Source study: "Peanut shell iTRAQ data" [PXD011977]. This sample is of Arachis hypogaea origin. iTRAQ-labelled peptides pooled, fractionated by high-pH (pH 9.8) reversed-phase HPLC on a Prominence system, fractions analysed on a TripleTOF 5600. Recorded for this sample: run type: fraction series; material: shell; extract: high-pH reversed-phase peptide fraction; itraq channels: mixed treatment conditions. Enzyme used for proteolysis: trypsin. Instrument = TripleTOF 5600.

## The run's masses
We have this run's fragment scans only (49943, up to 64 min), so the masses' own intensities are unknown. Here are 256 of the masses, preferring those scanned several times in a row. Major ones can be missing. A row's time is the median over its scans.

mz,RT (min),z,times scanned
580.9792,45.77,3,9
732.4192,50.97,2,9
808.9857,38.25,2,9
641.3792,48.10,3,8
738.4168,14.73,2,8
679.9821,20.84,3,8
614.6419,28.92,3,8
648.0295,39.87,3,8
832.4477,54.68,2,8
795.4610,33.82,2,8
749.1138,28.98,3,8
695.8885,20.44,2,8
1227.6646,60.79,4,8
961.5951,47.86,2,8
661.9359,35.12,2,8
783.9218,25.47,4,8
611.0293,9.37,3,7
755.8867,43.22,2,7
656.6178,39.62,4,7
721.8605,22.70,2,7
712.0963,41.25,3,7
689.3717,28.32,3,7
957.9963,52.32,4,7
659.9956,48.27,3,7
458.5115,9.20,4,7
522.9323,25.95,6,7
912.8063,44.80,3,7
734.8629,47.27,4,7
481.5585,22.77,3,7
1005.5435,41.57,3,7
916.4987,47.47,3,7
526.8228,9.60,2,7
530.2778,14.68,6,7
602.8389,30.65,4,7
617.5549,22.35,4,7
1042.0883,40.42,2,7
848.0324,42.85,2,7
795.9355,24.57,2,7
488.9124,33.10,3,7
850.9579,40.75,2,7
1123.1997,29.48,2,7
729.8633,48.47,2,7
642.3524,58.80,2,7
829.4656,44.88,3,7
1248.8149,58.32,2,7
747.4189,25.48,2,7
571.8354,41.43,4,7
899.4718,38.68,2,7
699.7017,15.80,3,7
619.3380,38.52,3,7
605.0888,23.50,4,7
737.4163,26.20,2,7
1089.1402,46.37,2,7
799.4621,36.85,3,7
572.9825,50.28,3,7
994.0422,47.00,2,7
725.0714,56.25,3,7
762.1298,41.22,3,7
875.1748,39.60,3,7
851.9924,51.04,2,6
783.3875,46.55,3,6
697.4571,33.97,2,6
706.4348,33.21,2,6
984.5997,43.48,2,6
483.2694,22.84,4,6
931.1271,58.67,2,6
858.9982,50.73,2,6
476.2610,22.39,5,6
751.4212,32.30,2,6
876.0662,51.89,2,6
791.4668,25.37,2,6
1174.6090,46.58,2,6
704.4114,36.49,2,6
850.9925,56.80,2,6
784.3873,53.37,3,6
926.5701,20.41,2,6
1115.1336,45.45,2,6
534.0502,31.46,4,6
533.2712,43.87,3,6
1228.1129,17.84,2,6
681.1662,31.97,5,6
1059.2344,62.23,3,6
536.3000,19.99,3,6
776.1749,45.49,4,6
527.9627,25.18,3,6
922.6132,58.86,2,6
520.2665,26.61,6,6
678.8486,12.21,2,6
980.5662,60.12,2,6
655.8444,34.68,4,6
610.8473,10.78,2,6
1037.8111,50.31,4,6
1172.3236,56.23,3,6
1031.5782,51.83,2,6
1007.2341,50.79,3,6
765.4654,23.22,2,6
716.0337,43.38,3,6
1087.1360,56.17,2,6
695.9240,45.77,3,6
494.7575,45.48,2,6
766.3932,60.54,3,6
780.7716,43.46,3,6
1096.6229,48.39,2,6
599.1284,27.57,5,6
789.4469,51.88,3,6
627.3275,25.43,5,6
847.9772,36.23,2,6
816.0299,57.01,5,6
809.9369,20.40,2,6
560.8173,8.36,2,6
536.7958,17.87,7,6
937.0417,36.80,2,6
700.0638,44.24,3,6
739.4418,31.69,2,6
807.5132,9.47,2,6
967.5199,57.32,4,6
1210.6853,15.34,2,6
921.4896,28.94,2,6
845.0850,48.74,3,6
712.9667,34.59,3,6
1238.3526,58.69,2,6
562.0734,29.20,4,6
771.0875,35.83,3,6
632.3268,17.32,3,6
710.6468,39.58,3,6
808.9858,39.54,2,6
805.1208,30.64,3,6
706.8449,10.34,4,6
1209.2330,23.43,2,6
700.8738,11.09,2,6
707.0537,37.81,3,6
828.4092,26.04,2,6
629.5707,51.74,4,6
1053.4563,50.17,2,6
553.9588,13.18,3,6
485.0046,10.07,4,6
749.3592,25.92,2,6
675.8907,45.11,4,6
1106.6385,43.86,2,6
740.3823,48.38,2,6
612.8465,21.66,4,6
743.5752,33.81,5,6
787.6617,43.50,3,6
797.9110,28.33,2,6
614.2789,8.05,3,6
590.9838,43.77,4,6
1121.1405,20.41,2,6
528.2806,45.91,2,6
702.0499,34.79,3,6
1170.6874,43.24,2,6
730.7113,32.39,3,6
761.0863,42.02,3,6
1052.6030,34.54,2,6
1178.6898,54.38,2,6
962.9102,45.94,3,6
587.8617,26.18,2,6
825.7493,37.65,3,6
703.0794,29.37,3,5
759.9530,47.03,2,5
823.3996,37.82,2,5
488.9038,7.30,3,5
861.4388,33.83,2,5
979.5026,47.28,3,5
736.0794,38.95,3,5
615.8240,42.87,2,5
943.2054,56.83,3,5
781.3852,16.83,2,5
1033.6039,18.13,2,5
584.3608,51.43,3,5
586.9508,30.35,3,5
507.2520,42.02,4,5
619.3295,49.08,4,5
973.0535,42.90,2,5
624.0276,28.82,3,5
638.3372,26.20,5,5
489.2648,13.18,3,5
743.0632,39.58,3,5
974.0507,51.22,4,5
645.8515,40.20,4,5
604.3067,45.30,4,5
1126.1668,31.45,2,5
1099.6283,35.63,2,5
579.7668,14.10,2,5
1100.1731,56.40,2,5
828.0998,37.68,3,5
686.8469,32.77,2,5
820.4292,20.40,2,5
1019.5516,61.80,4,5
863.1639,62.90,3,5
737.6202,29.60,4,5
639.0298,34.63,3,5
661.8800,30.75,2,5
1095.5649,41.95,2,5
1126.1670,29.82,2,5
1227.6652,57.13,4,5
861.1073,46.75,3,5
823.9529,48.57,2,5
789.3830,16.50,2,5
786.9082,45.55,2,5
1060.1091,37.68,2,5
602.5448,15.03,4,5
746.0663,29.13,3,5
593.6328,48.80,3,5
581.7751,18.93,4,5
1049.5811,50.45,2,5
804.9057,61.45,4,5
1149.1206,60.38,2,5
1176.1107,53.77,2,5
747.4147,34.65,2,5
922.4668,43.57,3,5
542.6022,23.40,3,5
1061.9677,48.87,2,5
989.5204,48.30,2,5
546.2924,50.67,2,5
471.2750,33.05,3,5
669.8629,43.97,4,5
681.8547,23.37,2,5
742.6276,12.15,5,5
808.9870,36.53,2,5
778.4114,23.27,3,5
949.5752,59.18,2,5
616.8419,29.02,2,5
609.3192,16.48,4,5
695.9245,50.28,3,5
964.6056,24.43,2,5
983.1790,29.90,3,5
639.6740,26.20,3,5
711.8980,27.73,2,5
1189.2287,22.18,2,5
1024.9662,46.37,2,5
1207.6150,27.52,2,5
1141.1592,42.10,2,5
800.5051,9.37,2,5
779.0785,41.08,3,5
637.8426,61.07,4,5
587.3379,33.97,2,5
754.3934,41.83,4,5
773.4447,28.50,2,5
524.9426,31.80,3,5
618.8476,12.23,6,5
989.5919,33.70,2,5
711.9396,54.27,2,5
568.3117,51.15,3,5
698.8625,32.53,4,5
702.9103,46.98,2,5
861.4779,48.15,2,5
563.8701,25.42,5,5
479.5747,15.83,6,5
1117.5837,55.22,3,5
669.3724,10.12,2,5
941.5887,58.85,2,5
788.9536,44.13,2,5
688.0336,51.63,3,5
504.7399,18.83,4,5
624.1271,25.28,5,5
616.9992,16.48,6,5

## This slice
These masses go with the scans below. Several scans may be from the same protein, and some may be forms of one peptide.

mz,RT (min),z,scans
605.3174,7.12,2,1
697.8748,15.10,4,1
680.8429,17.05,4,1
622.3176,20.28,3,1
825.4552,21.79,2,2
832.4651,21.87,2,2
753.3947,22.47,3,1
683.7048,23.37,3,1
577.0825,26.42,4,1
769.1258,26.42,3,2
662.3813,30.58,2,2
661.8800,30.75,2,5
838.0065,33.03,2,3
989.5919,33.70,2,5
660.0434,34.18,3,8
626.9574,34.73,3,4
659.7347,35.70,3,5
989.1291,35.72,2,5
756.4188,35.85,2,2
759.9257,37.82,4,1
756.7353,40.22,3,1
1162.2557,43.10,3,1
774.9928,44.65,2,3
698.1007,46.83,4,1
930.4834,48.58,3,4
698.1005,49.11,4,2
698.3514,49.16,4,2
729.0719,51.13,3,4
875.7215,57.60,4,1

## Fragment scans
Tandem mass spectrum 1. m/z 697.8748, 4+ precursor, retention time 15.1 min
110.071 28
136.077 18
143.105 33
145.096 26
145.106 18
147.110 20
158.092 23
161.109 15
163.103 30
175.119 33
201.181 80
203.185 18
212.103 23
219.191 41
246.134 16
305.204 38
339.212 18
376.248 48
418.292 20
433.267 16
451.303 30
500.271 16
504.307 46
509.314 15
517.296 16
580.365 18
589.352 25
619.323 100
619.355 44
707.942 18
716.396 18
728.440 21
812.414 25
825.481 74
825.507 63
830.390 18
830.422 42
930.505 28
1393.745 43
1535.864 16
Possible sequences:
1. (+304.21)-AGADPNVSDEDGVK(+304.21)PIQVAAAR 0.90
Peak labels: 825.48 -> y8+ | 376.25 -> b1+ | 504.31 -> b3+ | 830.42 -> b6+ | 175.12 -> y1+ | 930.51 -> y15++ | 812.41 -> b6-H2O+ | 158.09 -> y1-NH3+ | 728.44 -> y7+ | 716.40 -> b5+ | 433.27 -> b2+

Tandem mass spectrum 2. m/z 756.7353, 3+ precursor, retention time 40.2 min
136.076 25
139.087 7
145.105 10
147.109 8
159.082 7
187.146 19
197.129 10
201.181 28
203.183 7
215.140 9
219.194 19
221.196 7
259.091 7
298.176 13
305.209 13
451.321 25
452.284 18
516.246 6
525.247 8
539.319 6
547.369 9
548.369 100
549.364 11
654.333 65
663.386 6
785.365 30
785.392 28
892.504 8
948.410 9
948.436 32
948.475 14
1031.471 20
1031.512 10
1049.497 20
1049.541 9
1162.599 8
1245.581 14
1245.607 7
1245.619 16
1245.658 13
Possible sequences:
1. (+304.21)-FSDMYTLTIASADPK(+304.21) 0.99
Peak labels: 548.37 -> y2+ | 654.33 -> b3+ | 948.44 -> b5+ | 785.39 -> b4+ | 136.08 -> immonium Y | 451.32 -> y1+ | 1049.50 -> b6+ | 1031.47 -> b6-H2O+ | 187.15 -> internal TL-CO | 452.28 -> b1+ | 197.13 -> internal TL-H2O | 215.14 -> internal TL | 892.50 -> y6+ | 1245.61 -> b8-H2O+ | 539.32 -> b2+ | 663.39 -> y3+

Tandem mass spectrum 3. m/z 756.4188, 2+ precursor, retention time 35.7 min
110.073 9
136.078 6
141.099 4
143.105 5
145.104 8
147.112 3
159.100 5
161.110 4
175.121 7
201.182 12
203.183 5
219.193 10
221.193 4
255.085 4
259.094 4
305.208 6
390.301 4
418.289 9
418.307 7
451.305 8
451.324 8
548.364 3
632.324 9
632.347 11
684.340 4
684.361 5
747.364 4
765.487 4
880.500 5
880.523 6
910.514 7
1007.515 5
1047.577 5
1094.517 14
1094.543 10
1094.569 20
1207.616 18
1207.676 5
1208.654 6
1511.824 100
Possible sequences:
1. (+304.21)-ISFIDLAGSER 0.90
2. (+304.21)-LSFIDLAGSER 0.05
Peak labels (top candidate): 632.35 -> y6+ | 1094.54 -> y10+ | 418.29 -> b1+ | 175.12 -> y1+ | 1007.52 -> y9+ | 880.50 -> b5+ | 765.49 -> b4+ | 747.36 -> y7+ | 390.30 -> a1+

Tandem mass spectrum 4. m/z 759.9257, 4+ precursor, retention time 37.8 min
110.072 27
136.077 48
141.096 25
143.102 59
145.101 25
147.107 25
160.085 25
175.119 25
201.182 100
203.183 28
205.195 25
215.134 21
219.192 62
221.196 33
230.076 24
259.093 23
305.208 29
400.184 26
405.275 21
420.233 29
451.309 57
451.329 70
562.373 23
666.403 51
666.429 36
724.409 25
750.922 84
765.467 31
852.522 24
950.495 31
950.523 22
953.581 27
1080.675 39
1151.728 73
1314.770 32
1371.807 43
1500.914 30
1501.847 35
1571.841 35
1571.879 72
Possible sequences:
1. (+304.21)-K(+304.21)TIEAYGEAVNDLATSVSQK(+304.21) 0.99
Peak labels: 750.92 -> b8++ | 1151.73 -> b5+ | 1571.88 -> b9+ | 451.31 -> y1+ | 666.40 -> y3+ | 136.08 -> immonium Y | 1371.81 -> b7+ | 1080.68 -> b4+ | 1314.77 -> b6+ | 765.47 -> y4+ | 305.21 -> intact tag | 724.41 -> y11-H2O++ | 852.52 -> y5+ | 950.52 -> b12++

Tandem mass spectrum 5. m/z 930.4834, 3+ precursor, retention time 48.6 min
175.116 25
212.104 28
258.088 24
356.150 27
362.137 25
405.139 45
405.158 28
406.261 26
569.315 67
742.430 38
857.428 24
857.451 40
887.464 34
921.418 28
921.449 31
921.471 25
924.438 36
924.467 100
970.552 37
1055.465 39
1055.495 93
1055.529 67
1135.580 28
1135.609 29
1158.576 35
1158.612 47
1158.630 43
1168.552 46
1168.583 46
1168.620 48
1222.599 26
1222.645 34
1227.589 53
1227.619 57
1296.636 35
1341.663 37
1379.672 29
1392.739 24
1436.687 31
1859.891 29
Possible sequences:
1. (+304.21)-TYPEEMIQTGISTIDVM(+15.99)NSIAR 0.99
Peak labels: 924.47 -> b5+ | 1055.50 -> b6+ | 569.32 -> b2+ | 1158.61 -> y11-CH4SO+ | 1168.58 -> b7+ | 857.45 -> y8-CH4SO+ | 1296.64 -> b8+ | 921.45 -> y8+ | 1436.69 -> b10-H2O+ | 1379.67 -> b9-H2O+ | 1135.58 -> y10+ | 1222.60 -> y11+ | 406.26 -> b1+ | 175.12 -> y1+ | 362.14 -> internal DVM(+15.99) | 1392.74 -> y13+

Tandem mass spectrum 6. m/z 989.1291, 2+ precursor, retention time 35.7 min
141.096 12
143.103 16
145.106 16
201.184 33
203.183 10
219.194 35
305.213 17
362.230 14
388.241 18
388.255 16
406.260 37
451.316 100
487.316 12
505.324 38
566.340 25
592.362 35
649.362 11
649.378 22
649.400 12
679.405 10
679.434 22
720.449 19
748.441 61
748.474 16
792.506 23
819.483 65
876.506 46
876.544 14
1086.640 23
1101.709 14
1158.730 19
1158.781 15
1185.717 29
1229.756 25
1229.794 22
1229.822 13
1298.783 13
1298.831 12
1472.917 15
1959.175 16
Possible sequences:
1. (+304.21)-TVSGVAGPLVILDK(+304.21) 0.99
Peak labels: 451.32 -> y1+ | 819.48 -> b6+ | 748.44 -> b5+ | 876.51 -> b7+ | 505.32 -> b2+ | 406.26 -> b1+ | 592.36 -> b3+ | 1185.72 -> b10+ | 566.34 -> y2+ | 1086.64 -> b9+ | 792.51 -> y4+ | 1229.79 -> y9+ | 649.38 -> b4+ | 679.43 -> y3+ | 1158.73 -> y8+ | 720.45 -> a5+ | 305.21 -> intact tag | 1472.92 -> y12+ | 1101.71 -> y7+ | 1298.78 -> b11+ | 487.32 -> b2-H2O+

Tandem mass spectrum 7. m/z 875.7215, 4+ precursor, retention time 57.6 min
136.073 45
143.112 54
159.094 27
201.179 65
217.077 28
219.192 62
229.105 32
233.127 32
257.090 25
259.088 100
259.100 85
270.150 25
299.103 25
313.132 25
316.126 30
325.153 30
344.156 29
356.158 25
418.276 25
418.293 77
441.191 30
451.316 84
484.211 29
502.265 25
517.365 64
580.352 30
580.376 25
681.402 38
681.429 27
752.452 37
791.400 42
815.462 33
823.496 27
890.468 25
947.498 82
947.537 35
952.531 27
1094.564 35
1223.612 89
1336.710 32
Possible sequences:
1. (+304.21)-LVDNSNFELLNNSLSEVNAGIEAATEK(+304.21) 0.90
Peak labels: 1223.61 -> b8+ | 451.32 -> y1+ | 947.50 -> b6+ | 418.29 -> b1+ | 517.37 -> b2+ | 681.40 -> y3+ | 752.45 -> y4+ | 1094.56 -> b7+ | 815.46 -> b5-H2O+ | 1336.71 -> b9+ | 316.13 -> internal NSN | 580.35 -> y2+ | 952.53 -> y6+ | 823.50 -> y5+

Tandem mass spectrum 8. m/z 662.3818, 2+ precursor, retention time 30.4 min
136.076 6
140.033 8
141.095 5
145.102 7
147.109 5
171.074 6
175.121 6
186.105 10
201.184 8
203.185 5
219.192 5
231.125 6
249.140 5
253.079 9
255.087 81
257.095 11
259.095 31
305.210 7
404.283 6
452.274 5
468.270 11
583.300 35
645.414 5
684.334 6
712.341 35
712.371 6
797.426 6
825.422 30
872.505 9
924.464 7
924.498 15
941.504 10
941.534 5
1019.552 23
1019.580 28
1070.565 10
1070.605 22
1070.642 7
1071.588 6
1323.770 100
Possible sequences: unidentified

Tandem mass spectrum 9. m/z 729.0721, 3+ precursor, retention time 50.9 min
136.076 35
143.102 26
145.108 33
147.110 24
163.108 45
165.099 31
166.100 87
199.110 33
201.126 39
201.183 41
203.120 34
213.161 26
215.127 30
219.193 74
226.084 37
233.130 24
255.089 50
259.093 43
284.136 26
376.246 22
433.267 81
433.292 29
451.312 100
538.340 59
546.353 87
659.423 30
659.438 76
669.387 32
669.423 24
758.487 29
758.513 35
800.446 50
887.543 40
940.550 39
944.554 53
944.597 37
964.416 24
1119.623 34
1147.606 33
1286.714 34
Possible sequences:
1. (+304.21)-QILVEGVENVMMSK(+304.21) 0.99
Peak labels: 451.31 -> y1+ | 546.35 -> b2+ | 433.27 -> b1+ | 659.44 -> b3+ | 538.34 -> y2+ | 944.55 -> b6+ | 800.45 -> y4+ | 887.54 -> b5+ | 758.51 -> b4+ | 1286.71 -> b9+ | 669.39 -> y3+

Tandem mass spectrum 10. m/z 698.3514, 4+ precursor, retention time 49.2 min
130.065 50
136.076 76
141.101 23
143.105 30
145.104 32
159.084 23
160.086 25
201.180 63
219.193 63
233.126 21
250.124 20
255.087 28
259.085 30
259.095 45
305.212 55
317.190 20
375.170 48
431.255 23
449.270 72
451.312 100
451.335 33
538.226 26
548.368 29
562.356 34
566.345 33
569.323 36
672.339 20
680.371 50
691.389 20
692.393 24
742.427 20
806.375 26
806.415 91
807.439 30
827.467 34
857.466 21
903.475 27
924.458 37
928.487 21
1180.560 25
Possible sequences:
1. (+304.21)-TYPEEMIQTGISTIDVM(+15.99)NSIAR selected as M+1 0.45
2. (+304.21)-TYPEEMIQ(+0.98)TGISTIDVM(+15.99)NSIAR 0.05
Peak labels (top candidate): 806.42 -> y7+ | 136.08 -> immonium Y | 305.21 -> intact tag | 924.46 -> b5+ | 569.32 -> b2+

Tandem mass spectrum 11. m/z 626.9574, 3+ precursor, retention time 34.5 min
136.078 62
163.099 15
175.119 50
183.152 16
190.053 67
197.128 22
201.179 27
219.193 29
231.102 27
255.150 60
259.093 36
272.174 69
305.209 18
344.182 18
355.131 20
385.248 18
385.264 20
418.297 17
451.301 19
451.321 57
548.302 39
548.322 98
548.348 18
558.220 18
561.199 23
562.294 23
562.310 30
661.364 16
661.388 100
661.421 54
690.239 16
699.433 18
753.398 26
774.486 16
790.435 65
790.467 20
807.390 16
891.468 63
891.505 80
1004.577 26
Possible sequences:
1. (+42.01)-M(+15.99)QNEEGQITELYIPR 0.99
Peak labels: 548.32 -> y4+ | 891.51 -> y7+ | 272.17 -> y2+ | 190.05 -> b1+ | 790.44 -> y6+ | 136.08 -> immonium Y | 175.12 -> y1+ | 259.09 -> internal EE | 1004.58 -> y8+ | 561.20 -> b4+ | 344.18 -> internal ITE | 385.25 -> y3+ | 690.24 -> b5+

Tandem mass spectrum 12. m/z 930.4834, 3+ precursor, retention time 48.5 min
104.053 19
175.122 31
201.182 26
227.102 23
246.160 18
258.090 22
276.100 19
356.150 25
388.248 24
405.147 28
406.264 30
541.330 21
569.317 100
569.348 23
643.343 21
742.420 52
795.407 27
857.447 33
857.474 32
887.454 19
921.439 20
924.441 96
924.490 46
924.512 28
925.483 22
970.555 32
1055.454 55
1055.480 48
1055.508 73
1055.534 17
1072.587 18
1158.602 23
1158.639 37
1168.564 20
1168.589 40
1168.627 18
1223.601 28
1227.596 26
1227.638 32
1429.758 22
Same precursor as scan 5 and at about the same time. Shared peaks include scan 5's b1+, b2+, b6+, b7+, y1+ and y8+.
Possible sequences:
1. (+304.21)-TYPEEMIQTGISTIDVM(+15.99)NSIAR 0.90
Peak labels: 569.32 -> b2+ | 1055.51 -> b6+ | 742.42 -> y7-CH4SO+ | 924.49 -> y17-H2O++ | 1168.59 -> b7+ | 857.45 -> y8-CH4SO+ | 175.12 -> y1+ | 406.26 -> b1+ | 795.41 -> b4+ | 356.15 -> internal PEE | 541.33 -> a2+ | 921.44 -> y8+ | 104.05 -> immonium M | 246.16 -> y2+

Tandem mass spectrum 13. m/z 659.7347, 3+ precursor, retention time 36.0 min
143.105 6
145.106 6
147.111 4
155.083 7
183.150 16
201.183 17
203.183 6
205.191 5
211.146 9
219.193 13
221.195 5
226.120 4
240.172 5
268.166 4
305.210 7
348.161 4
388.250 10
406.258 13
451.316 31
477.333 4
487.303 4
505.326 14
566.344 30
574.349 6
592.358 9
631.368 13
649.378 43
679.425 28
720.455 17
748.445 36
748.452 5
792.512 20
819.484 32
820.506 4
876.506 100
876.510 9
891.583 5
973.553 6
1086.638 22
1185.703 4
Same neutral mass as scan 6, in a different charge state and at about the same time. The peaks in common include that scan's b6+, b7+, b9+, b10+, y1+, y2+, y3+ and y4+.
Possible sequences:
1. (+304.21)-TVSGVAGPLVILDK(+304.21) 0.99
Peak labels: 649.38 -> b4+ | 819.48 -> b6+ | 451.32 -> y1+ | 566.34 -> y2+ | 679.43 -> y3+ | 1086.64 -> b9+ | 792.51 -> y4+ | 720.46 -> a5+ | 505.33 -> b2+ | 631.37 -> b4-H2O+ | 406.26 -> b1+ | 388.25 -> y4-NH3++ | 592.36 -> b3+ | 876.51 -> b7+ | 305.21 -> intact tag | 574.35 -> b3-H2O+ | 973.55 -> b8+ | 748.45 -> b5+ | 891.58 -> y5+ | 268.17 -> internal GPL | 1185.70 -> b10+ | 477.33 -> a2+

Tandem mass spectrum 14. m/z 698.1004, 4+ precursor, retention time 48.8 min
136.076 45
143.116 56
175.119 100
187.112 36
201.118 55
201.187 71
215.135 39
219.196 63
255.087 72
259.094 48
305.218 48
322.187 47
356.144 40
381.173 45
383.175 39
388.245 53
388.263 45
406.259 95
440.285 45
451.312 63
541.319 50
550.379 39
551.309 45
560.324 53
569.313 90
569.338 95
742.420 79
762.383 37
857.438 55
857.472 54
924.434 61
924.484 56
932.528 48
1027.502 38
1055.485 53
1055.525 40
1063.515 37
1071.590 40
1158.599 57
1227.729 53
Same neutral mass as scan 5, at another charge and at about the same time. Shared peaks include that scan's b1+, b2+, b6+ and y1+.
Possible sequences:
1. (+304.21)-TYPEEMIQTGISTIDVM(+15.99)NSIAR 0.60
Peak labels: 175.12 -> y1+ | 406.26 -> b1+ | 569.31 -> b2+ | 742.42 -> y7-CH4SO+ | 1158.60 -> y11-CH4SO+ | 924.48 -> y17-H2O++ | 857.44 -> y8-CH4SO+ | 560.32 -> y5+ | 1055.49 -> b6+ | 541.32 -> a2+ | 136.08 -> immonium Y | 551.31 -> b2-H2O+ | 356.14 -> internal PEE | 1027.50 -> a6+

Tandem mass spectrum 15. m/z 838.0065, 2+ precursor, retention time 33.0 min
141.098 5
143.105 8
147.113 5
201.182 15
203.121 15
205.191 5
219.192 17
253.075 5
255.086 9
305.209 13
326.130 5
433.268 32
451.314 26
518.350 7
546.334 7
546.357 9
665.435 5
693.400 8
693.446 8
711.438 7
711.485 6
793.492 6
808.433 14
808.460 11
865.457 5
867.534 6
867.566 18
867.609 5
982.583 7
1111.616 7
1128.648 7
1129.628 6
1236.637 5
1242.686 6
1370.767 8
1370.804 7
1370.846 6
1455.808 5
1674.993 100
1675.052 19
Possible sequences:
1. (+304.21)-QIFN(+0.98)GVFLK(+304.21) 0.99
Peak labels: 1674.99 -> p+ | 433.27 -> b1+ | 451.31 -> y1+ | 867.57 -> y5+ | 808.46 -> b4+ | 546.36 -> b2+ | 982.58 -> y6+ | 1111.62 -> b7+ | 865.46 -> b5+ | 665.44 -> a3+

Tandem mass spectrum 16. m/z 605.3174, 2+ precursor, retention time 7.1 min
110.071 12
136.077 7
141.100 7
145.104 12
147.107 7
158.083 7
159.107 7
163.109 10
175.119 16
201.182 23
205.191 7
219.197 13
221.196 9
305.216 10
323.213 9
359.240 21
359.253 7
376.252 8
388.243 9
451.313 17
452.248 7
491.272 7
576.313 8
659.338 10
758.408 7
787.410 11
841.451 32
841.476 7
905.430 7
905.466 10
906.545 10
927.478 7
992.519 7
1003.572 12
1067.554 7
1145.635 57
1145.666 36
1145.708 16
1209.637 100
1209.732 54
Possible sequences:
1. (+304.21)-M(+15.99)VNADLAR 0.90
Peak labels: 359.24 -> y3+ | 175.12 -> y1+ | 452.25 -> b1+ | 758.41 -> y7+

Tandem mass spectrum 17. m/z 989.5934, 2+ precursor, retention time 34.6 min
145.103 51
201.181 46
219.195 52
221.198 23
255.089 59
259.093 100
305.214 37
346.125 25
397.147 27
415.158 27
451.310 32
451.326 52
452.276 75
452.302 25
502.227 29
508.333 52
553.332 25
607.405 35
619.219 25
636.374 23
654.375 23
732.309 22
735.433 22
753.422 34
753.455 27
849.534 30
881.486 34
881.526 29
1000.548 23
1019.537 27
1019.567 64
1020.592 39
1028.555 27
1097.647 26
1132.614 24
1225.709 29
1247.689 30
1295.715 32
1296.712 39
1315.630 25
Possible sequences:
1. (+304.21)-FTTVQFTGEVLK(+304.21) 0.99
Peak labels: 452.28 -> b1+ | 451.33 -> y1+ | 305.21 -> intact tag | 881.49 -> b5+ | 849.53 -> y5+ | 1225.71 -> y8+ | 753.46 -> b4+ | 1028.56 -> b6+ | 1097.65 -> y7+ | 553.33 -> b2+ | 636.37 -> b3-H2O+ | 654.38 -> b3+ | 735.43 -> b4-H2O+

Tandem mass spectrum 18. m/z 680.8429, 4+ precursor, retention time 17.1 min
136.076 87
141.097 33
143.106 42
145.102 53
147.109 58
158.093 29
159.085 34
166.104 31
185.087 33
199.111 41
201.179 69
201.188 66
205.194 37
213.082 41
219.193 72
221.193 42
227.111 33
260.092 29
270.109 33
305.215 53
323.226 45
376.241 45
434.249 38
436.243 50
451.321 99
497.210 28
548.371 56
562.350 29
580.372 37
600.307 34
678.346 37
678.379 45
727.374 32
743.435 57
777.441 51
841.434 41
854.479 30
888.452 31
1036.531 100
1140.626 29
Possible sequences:
1. (+304.21)-ASTNVSGDVPESSGGLSQYEK(+304.21) 0.90
Peak labels: 1036.53 -> b8+ | 451.32 -> y1+ | 136.08 -> immonium Y | 743.44 -> y3+ | 305.22 -> intact tag | 777.44 -> b5+ | 436.24 -> y4++ | 678.38 -> b4+ | 580.37 -> y2+ | 854.48 -> y4-NH3+ | 260.09 -> internal SGD | 562.35 -> y2-H2O+

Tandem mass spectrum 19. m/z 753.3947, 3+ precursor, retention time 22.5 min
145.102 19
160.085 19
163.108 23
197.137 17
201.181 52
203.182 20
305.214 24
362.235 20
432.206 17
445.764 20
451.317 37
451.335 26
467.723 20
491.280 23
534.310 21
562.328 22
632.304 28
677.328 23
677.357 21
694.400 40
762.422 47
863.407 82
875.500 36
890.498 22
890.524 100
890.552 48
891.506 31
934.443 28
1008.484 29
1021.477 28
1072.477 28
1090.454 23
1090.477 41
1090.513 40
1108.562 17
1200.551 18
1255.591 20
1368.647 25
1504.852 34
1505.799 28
Possible sequences:
1. (+304.21)-GEADADASSFLPVNEK(+304.21) 0.99
Peak labels: 890.52 -> y5+ | 863.41 -> b6+ | 1090.51 -> b9-H2O+ | 694.40 -> y3+ | 451.32 -> y1+ | 934.44 -> b7+ | 1021.48 -> b8+ | 1368.65 -> b11+ | 305.21 -> intact tag | 677.33 -> b4+ | 491.28 -> b2+ | 534.31 -> a3+ | 362.24 -> b1+ | 445.76 -> y5++ | 1255.59 -> b10+

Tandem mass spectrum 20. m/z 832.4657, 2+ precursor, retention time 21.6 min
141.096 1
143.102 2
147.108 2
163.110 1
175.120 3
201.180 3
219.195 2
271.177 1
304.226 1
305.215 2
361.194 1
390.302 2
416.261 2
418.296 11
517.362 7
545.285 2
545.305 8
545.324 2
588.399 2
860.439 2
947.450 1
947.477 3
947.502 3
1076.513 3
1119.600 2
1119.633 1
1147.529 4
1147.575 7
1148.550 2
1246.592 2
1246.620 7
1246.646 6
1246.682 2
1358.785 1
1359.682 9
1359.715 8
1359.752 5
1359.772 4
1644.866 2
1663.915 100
Possible sequences:
1. (+304.21)-LVAESSIDEQIR 0.99
Peak labels: 1663.92 -> p+ | 418.30 -> b1+ | 1359.68 -> b10-NH3+ | 545.31 -> y4+ | 517.36 -> b2+ | 1147.58 -> y10+ | 1246.62 -> y11+ | 947.48 -> y8+ | 175.12 -> y1+ | 1076.51 -> y9+ | 416.26 -> y3+ | 588.40 -> b3+ | 860.44 -> y7+ | 390.30 -> a1+ | 1119.63 -> b8+ | 271.18 -> y2-NH3+

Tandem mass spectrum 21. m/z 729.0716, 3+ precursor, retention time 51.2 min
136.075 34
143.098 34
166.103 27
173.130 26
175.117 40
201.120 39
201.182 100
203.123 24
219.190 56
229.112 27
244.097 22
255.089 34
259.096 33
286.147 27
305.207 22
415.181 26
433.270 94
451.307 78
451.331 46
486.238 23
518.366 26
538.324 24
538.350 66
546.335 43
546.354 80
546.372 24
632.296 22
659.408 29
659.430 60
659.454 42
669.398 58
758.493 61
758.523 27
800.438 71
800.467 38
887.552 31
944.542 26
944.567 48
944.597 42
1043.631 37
Same precursor as scan 9 and at about the same time. The peaks in common include that scan's b2+, b3+, b4+, b5+, b6+, y2+, y3+ and y4+.
Possible sequences:
1. (+304.21)-QILVEGVENVMMSK(+304.21) 0.99
Peak labels: 433.27 -> b1+ | 546.35 -> b2+ | 800.44 -> y4+ | 538.35 -> y2+ | 659.43 -> b3+ | 669.40 -> y3+ | 944.57 -> b6+ | 1043.63 -> b7+ | 887.55 -> b5+ | 758.52 -> b4+ | 415.18 -> internal EGVE | 518.37 -> a2+

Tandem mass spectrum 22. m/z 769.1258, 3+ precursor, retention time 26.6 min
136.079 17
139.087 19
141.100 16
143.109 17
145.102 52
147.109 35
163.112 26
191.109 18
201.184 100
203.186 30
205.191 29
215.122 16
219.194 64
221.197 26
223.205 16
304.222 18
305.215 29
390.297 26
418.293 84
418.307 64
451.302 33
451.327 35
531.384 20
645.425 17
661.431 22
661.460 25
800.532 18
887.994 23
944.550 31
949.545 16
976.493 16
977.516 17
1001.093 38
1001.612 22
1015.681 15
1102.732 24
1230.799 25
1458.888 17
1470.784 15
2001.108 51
Possible sequences:
1. (+304.21)-IINSDEVQSVVRPIK(+304.21) 0.99
Peak labels: 418.29 -> b1+ | 451.33 -> y1+ | 944.55 -> y14++ | 305.22 -> intact tag | 390.30 -> a1+ | 661.46 -> y3+ | 1230.80 -> y8+ | 1102.73 -> y7+ | 887.99 -> y13++ | 531.38 -> b2+ | 800.53 -> y4-NH3+ | 645.43 -> b3+ | 1458.89 -> y10+ | 1470.78 -> b11-H2O+ | 1015.68 -> y6+

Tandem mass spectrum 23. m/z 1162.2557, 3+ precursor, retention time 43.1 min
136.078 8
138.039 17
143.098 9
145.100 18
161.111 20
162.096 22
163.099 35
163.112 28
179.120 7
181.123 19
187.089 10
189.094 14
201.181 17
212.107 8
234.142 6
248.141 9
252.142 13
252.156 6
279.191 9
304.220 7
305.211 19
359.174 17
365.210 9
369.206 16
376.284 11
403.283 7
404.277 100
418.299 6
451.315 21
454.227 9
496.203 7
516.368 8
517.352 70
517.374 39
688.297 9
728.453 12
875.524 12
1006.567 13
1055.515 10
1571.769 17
Possible sequences: unknown

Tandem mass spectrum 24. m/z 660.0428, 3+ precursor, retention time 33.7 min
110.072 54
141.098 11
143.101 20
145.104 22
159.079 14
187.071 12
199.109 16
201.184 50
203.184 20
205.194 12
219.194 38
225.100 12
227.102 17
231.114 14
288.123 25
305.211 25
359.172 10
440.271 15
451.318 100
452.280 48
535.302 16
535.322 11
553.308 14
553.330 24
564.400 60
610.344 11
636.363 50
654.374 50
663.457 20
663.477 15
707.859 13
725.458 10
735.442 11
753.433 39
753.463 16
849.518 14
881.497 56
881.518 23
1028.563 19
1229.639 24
Same neutral mass as scan 17, at another charge. Recurring here: scan 17's b1+, b2+, b3+, b5+, b6+ and y1+.
Possible sequences:
1. (+304.21)-FTTVQFTGEVLK(+304.21) 0.99
Peak labels: 451.32 -> y1+ | 564.40 -> y2+ | 881.50 -> b5+ | 654.37 -> b3+ | 636.36 -> b3-H2O+ | 452.28 -> b1+ | 753.43 -> b4+ | 305.21 -> intact tag | 553.33 -> b2+ | 1028.56 -> b6+ | 663.48 -> y3+ | 187.07 -> internal GE | 535.32 -> b2-H2O+ | 735.44 -> b4-H2O+

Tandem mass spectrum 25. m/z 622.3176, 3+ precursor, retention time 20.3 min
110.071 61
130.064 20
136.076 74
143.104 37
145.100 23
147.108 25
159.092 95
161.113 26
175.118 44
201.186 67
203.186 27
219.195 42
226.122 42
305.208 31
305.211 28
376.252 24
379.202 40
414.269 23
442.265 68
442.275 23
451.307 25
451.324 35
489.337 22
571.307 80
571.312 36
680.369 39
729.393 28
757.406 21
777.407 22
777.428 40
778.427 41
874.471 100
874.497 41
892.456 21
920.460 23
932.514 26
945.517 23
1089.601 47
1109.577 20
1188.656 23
Possible sequences:
1. (+304.21)-HEWYAPPQIYTR 0.99
Peak labels: 874.47 -> y7+ | 159.09 -> immonium W | 136.08 -> immonium Y | 110.07 -> immonium H | 175.12 -> y1+ | 777.43 -> y6+ | 379.20 -> b3++ | 680.37 -> y5+ | 571.31 -> b2+ | 305.21 -> intact tag | 729.39 -> a3+ | 920.46 -> b4+ | 414.27 -> a1+ | 945.52 -> y8+ | 442.28 -> b1+ | 757.41 -> b3+

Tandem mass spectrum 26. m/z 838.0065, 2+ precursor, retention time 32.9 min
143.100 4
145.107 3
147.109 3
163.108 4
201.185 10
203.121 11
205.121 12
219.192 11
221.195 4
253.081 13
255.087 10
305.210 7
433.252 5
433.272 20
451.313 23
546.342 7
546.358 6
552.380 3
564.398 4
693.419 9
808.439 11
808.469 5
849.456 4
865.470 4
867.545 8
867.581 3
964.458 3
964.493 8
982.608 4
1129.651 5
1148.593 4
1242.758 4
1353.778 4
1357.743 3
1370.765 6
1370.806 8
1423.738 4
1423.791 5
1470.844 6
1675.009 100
Same precursor as scan 15 and at about the same time. Recurring here: that scan's b1+, b2+, b5+ and y1+.
Possible sequences:
1. (+304.21)-QIFN(+0.98)GVFLK(+304.21) 0.99
Peak labels: 451.31 -> y1+ | 433.27 -> b1+ | 808.44 -> b4+ | 693.42 -> b3+ | 867.55 -> y5+ | 305.21 -> intact tag | 546.36 -> b2+ | 1129.65 -> y7+ | 564.40 -> y2+ | 865.47 -> b5+ | 1242.76 -> y8+

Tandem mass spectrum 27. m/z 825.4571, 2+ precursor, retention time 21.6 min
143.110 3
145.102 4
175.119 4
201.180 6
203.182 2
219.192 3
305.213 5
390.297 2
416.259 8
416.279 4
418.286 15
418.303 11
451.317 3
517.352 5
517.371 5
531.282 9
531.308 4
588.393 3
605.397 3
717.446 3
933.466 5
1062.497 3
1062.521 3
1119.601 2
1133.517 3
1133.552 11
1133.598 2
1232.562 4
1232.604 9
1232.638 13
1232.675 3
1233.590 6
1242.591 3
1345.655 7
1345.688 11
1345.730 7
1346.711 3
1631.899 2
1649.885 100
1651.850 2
Possible sequences:
1. (+304.21)-LVAESSIDDQIR 0.99
Peak labels: 1649.89 -> p+ | 418.30 -> b1+ | 1345.69 -> b10-NH3+ | 1133.55 -> y10+ | 1232.60 -> y11+ | 531.28 -> y4+ | 416.26 -> y3+ | 305.21 -> intact tag | 933.47 -> y8+ | 517.37 -> b2+ | 175.12 -> y1+ | 1062.50 -> y9+ | 588.39 -> b3+ | 717.45 -> b4+ | 390.30 -> a1+ | 1119.60 -> b8+

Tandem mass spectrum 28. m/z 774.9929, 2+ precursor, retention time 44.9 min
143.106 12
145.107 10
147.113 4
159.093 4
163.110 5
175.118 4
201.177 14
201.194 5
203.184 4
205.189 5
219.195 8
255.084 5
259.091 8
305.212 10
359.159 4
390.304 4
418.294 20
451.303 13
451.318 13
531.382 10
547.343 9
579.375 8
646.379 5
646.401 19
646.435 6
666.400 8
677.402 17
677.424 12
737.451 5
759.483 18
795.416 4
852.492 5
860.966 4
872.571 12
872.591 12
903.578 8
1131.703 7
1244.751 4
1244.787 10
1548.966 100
Possible sequences:
1. (+304.21)-LLDLLPEK(+304.21) 0.99
Peak labels: 1548.97 -> p+ | 418.29 -> b1+ | 646.40 -> b3+ | 759.48 -> b4+ | 451.32 -> y1+ | 677.42 -> y3+ | 872.57 -> b5+ | 531.38 -> b2+ | 305.21 -> intact tag | 903.58 -> y5+ | 1131.70 -> y7+ | 390.30 -> a1+

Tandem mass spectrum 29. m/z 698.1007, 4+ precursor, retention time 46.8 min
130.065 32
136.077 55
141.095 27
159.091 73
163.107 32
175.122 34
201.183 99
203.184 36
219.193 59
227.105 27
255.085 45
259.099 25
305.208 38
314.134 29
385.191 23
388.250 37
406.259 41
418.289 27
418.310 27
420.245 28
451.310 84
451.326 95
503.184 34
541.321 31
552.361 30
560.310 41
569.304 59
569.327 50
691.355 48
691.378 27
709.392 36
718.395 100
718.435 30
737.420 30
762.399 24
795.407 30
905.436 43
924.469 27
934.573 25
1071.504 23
Same neutral mass as scan 5, at another charge, but 2 min earlier. A modification may sit on another residue here, which would move the fragments between the two sites. The peaks in common include scan 5's b1+, b2+, b5+ and y1+.
Possible sequences:
1. (+304.21)-TYPEEM(+15.99)IQTGISTIDVMNSIAR 0.90
Peak labels: 136.08 -> immonium Y | 569.33 -> b2+ | 691.36 -> y6+ | 905.44 -> y8+ | 560.31 -> y5+ | 406.26 -> b1+ | 175.12 -> y1+ | 503.18 -> internal PEEM(+15.99) | 541.32 -> a2+ | 795.41 -> b4+ | 924.47 -> b5+ | 1071.50 -> b6+

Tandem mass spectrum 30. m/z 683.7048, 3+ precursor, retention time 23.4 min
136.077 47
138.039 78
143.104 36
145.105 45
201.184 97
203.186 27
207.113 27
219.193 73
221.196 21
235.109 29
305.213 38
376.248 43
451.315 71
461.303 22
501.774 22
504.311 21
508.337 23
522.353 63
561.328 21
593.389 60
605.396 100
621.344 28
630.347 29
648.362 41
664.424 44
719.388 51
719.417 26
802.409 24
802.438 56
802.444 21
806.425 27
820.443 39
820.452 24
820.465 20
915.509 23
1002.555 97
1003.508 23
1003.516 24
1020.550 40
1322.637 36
Possible sequences:
1. (+304.21)-AGAGSATLSMAYAAAK(+304.21) 0.99
Peak labels: 1002.56 -> b9-H2O+ | 451.32 -> y1+ | 522.35 -> y2+ | 593.39 -> y3+ | 802.44 -> b7-H2O+ | 719.39 -> b6+ | 136.08 -> immonium Y | 664.42 -> y4+ | 376.25 -> b1+ | 648.36 -> b5+ | 1020.55 -> b9+ | 820.44 -> b7+ | 305.21 -> intact tag | 630.35 -> b5-H2O+ | 915.51 -> b8-H2O+ | 561.33 -> b4+ | 504.31 -> b3+

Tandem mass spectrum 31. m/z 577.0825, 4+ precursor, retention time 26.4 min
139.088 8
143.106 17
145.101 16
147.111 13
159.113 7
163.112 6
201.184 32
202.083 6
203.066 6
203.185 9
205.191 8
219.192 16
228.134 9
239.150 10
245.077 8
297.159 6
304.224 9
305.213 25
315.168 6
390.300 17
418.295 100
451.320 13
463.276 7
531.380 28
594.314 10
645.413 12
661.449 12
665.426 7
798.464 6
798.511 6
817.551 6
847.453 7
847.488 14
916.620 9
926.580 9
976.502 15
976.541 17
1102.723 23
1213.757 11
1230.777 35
The same neutral mass as scan 22, in a different charge state and at about the same time. Shared peaks include that scan's b1+, b2+, b3+, y1+, y3+, y7+ and y8+.
Possible sequences:
1. (+304.21)-IINSDEVQSVVRPIK(+304.21) 0.99
Peak labels: 418.30 -> b1+ | 1230.78 -> y8+ | 531.38 -> b2+ | 305.21 -> intact tag | 1102.72 -> y7+ | 390.30 -> a1+ | 976.54 -> b6+ | 847.49 -> b5+ | 451.32 -> y1+ | 645.41 -> b3+ | 661.45 -> y3+ | 1213.76 -> y8-NH3+ | 228.13 -> internal IN | 916.62 -> y5+ | 245.08 -> internal DE | 665.43 -> y9++ | 202.08 -> internal NS | 817.55 -> y4+ | 203.07 -> internal SD

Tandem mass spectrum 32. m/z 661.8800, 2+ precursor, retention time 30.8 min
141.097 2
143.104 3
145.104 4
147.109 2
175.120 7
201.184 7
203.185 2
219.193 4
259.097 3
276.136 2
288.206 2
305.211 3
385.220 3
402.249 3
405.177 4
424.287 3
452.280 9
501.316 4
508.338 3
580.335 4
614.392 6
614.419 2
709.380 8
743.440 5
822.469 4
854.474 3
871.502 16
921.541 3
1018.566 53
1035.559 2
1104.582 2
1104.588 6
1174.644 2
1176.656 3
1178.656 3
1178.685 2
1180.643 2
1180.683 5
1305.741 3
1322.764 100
Possible sequences:
1. (+304.21)-FQEIVNIR 0.99
Peak labels: 1018.57 -> b6-NH3+ | 871.50 -> y7+ | 452.28 -> b1+ | 709.38 -> b3+ | 175.12 -> y1+ | 614.39 -> y5+ | 743.44 -> y6+ | 501.32 -> y4+ | 822.47 -> b4+ | 580.34 -> b2+ | 385.22 -> y3-NH3+ | 424.29 -> a1+ | 854.47 -> y7-NH3+ | 305.21 -> intact tag | 402.25 -> y3+ | 921.54 -> b5+ | 288.21 -> y2+ | 1035.56 -> b6+

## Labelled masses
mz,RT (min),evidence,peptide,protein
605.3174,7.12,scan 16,(+304.21)-M(+15.99)VNADLAR,Large ribosomal subunit protein uL4 C-terminal domain-containing protein (A0A444YN65)
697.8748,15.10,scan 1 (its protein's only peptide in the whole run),(+304.21)-AGADPNVSDEDGVK(+304.21)PIQVAAAR,Serine/threonine-protein kinase BSK1-like TPR repeats domain-containing protein (A0A445CNZ8) (rests on one peptide)
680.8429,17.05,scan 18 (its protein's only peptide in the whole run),(+304.21)-ASTNVSGDVPESSGGLSQYEK(+304.21),Uncharacterized protein (A0A444WXG1) (rests on one peptide)
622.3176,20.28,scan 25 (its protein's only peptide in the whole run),(+304.21)-HEWYAPPQIYTR,Pro-apoptotic serine protease NMA111 (A0A445DQH7) (rests on one peptide)
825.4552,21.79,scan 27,(+304.21)-LVAESSIDDQIR,Importin N-terminal domain-containing protein (A0A445CPG8)
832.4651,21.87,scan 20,(+304.21)-LVAESSIDEQIR,a variant or close relative of Importin N-terminal domain-containing protein (A0A445CPG8)
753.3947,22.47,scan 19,(+304.21)-GEADADASSFLPVNEK(+304.21),Kinesin-like protein (A0A445AWS3)
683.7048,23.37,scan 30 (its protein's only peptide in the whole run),(+304.21)-AGAGSATLSMAYAAAK(+304.21),Malate dehydrogenase (A0A445DRP9) (rests on one peptide)
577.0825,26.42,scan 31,(+304.21)-IINSDEVQSVVRPIK(+304.21),Large ribosomal subunit protein uL4 C-terminal domain-containing protein (A0A444YN65)
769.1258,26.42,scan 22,(+304.21)-IINSDEVQSVVRPIK(+304.21),Large ribosomal subunit protein uL4 C-terminal domain-containing protein (A0A444YN65)
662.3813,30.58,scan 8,unknown,-
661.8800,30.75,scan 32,(+304.21)-FQEIVNIR,Vacuolar proton pump subunit B (A0A445BE58)
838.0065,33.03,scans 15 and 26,(+304.21)-QIFN(+0.98)GVFLK(+304.21),60S ribosomal protein (A0A444ZQS8)
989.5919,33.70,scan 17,(+304.21)-FTTVQFTGEVLK(+304.21),Vacuolar proton pump subunit B (A0A445BE58)
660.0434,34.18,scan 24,(+304.21)-FTTVQFTGEVLK(+304.21),Vacuolar proton pump subunit B (A0A445BE58)
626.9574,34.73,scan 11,(+42.01)-M(+15.99)QNEEGQITELYIPR,60S ribosomal protein (A0A444ZQS8)
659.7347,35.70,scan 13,(+304.21)-TVSGVAGPLVILDK(+304.21),Vacuolar proton pump subunit B (A0A445BE58)
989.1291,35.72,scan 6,(+304.21)-TVSGVAGPLVILDK(+304.21),Vacuolar proton pump subunit B (A0A445BE58)
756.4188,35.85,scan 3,(+304.21)-ISFIDLAGSER,Kinesin-like protein (A0A445AWS3)
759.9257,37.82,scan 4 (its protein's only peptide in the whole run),(+304.21)-K(+304.21)TIEAYGEAVNDLATSVSQK(+304.21),2-oxoglutarate-dependent dioxygenase DAO (A0A445ECP4) (rests on one peptide)
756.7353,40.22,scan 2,(+304.21)-FSDMYTLTIASADPK(+304.21),Signal peptidase complex subunit 2 (A0A444YD49)
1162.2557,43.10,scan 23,unknown,-
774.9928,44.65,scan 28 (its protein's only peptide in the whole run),(+304.21)-LLDLLPEK(+304.21),Aminopeptidase P N-terminal domain-containing protein (A0A445BL65) (rests on one peptide)
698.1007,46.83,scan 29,(+304.21)-TYPEEM(+15.99)IQTGISTIDVMNSIAR,Vacuolar proton pump subunit B (A0A445BE58)
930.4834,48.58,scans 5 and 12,(+304.21)-TYPEEMIQTGISTIDVM(+15.99)NSIAR,Vacuolar proton pump subunit B (A0A445BE58)
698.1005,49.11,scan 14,(+304.21)-TYPEEMIQTGISTIDVM(+15.99)NSIAR (uncertain),"Vacuolar proton pump subunit B (A0A445BE58), if the peptide is right"
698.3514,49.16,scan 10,(+304.21)-TYPEEMIQTGISTIDVM(+15.99)NSIAR selected as M+1 (only a guess),"Vacuolar proton pump subunit B (A0A445BE58), if the peptide is right"
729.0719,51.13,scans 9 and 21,(+304.21)-QILVEGVENVMMSK(+304.21),Suppressor of forked domain-containing protein (A0A445CPT5)
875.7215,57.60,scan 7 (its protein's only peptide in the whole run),(+304.21)-LVDNSNFELLNNSLSEVNAGIEAATEK(+304.21),Ubiquitin carboxyl-terminal hydrolase (A0A445BJB0) (rests on one peptide)

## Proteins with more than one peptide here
- Scans 3 and 19: 2 peptides of Kinesin-like protein (Ahy_B01g055676, A0A445AWS3). These scans cover residues 180-195 and 456-466 of its 833 residues.
- Scans 5, 6, 12, 13, 17, 24, 29 and 32: 4 peptides of Vacuolar proton pump subunit B (Ahy_A09g041904, A0A445BE58). These scans cover residues 22-35, 41-48, 82-93 and 137-158 of its 557 residues. Scans 10 and 14 may belong here too.
- Scans 11, 15 and 26: 2 peptides of 60S ribosomal protein (Ahy_B04g073624, A0A444ZQS8). These scans cover residues 1-15 and 124-132 of its 256 residues.
- Scans 16, 22 and 31: 2 peptides of Large ribosomal subunit protein uL4 C-terminal domain-containing protein (Ahy_B06g082230, A0A444YN65). These scans cover residues 290-312 of its 406 residues.
- Scans 20 and 27: 2 peptides of Importin N-terminal domain-containing protein (Ahy_A06g027687, A0A445CPG8) or of its close relatives.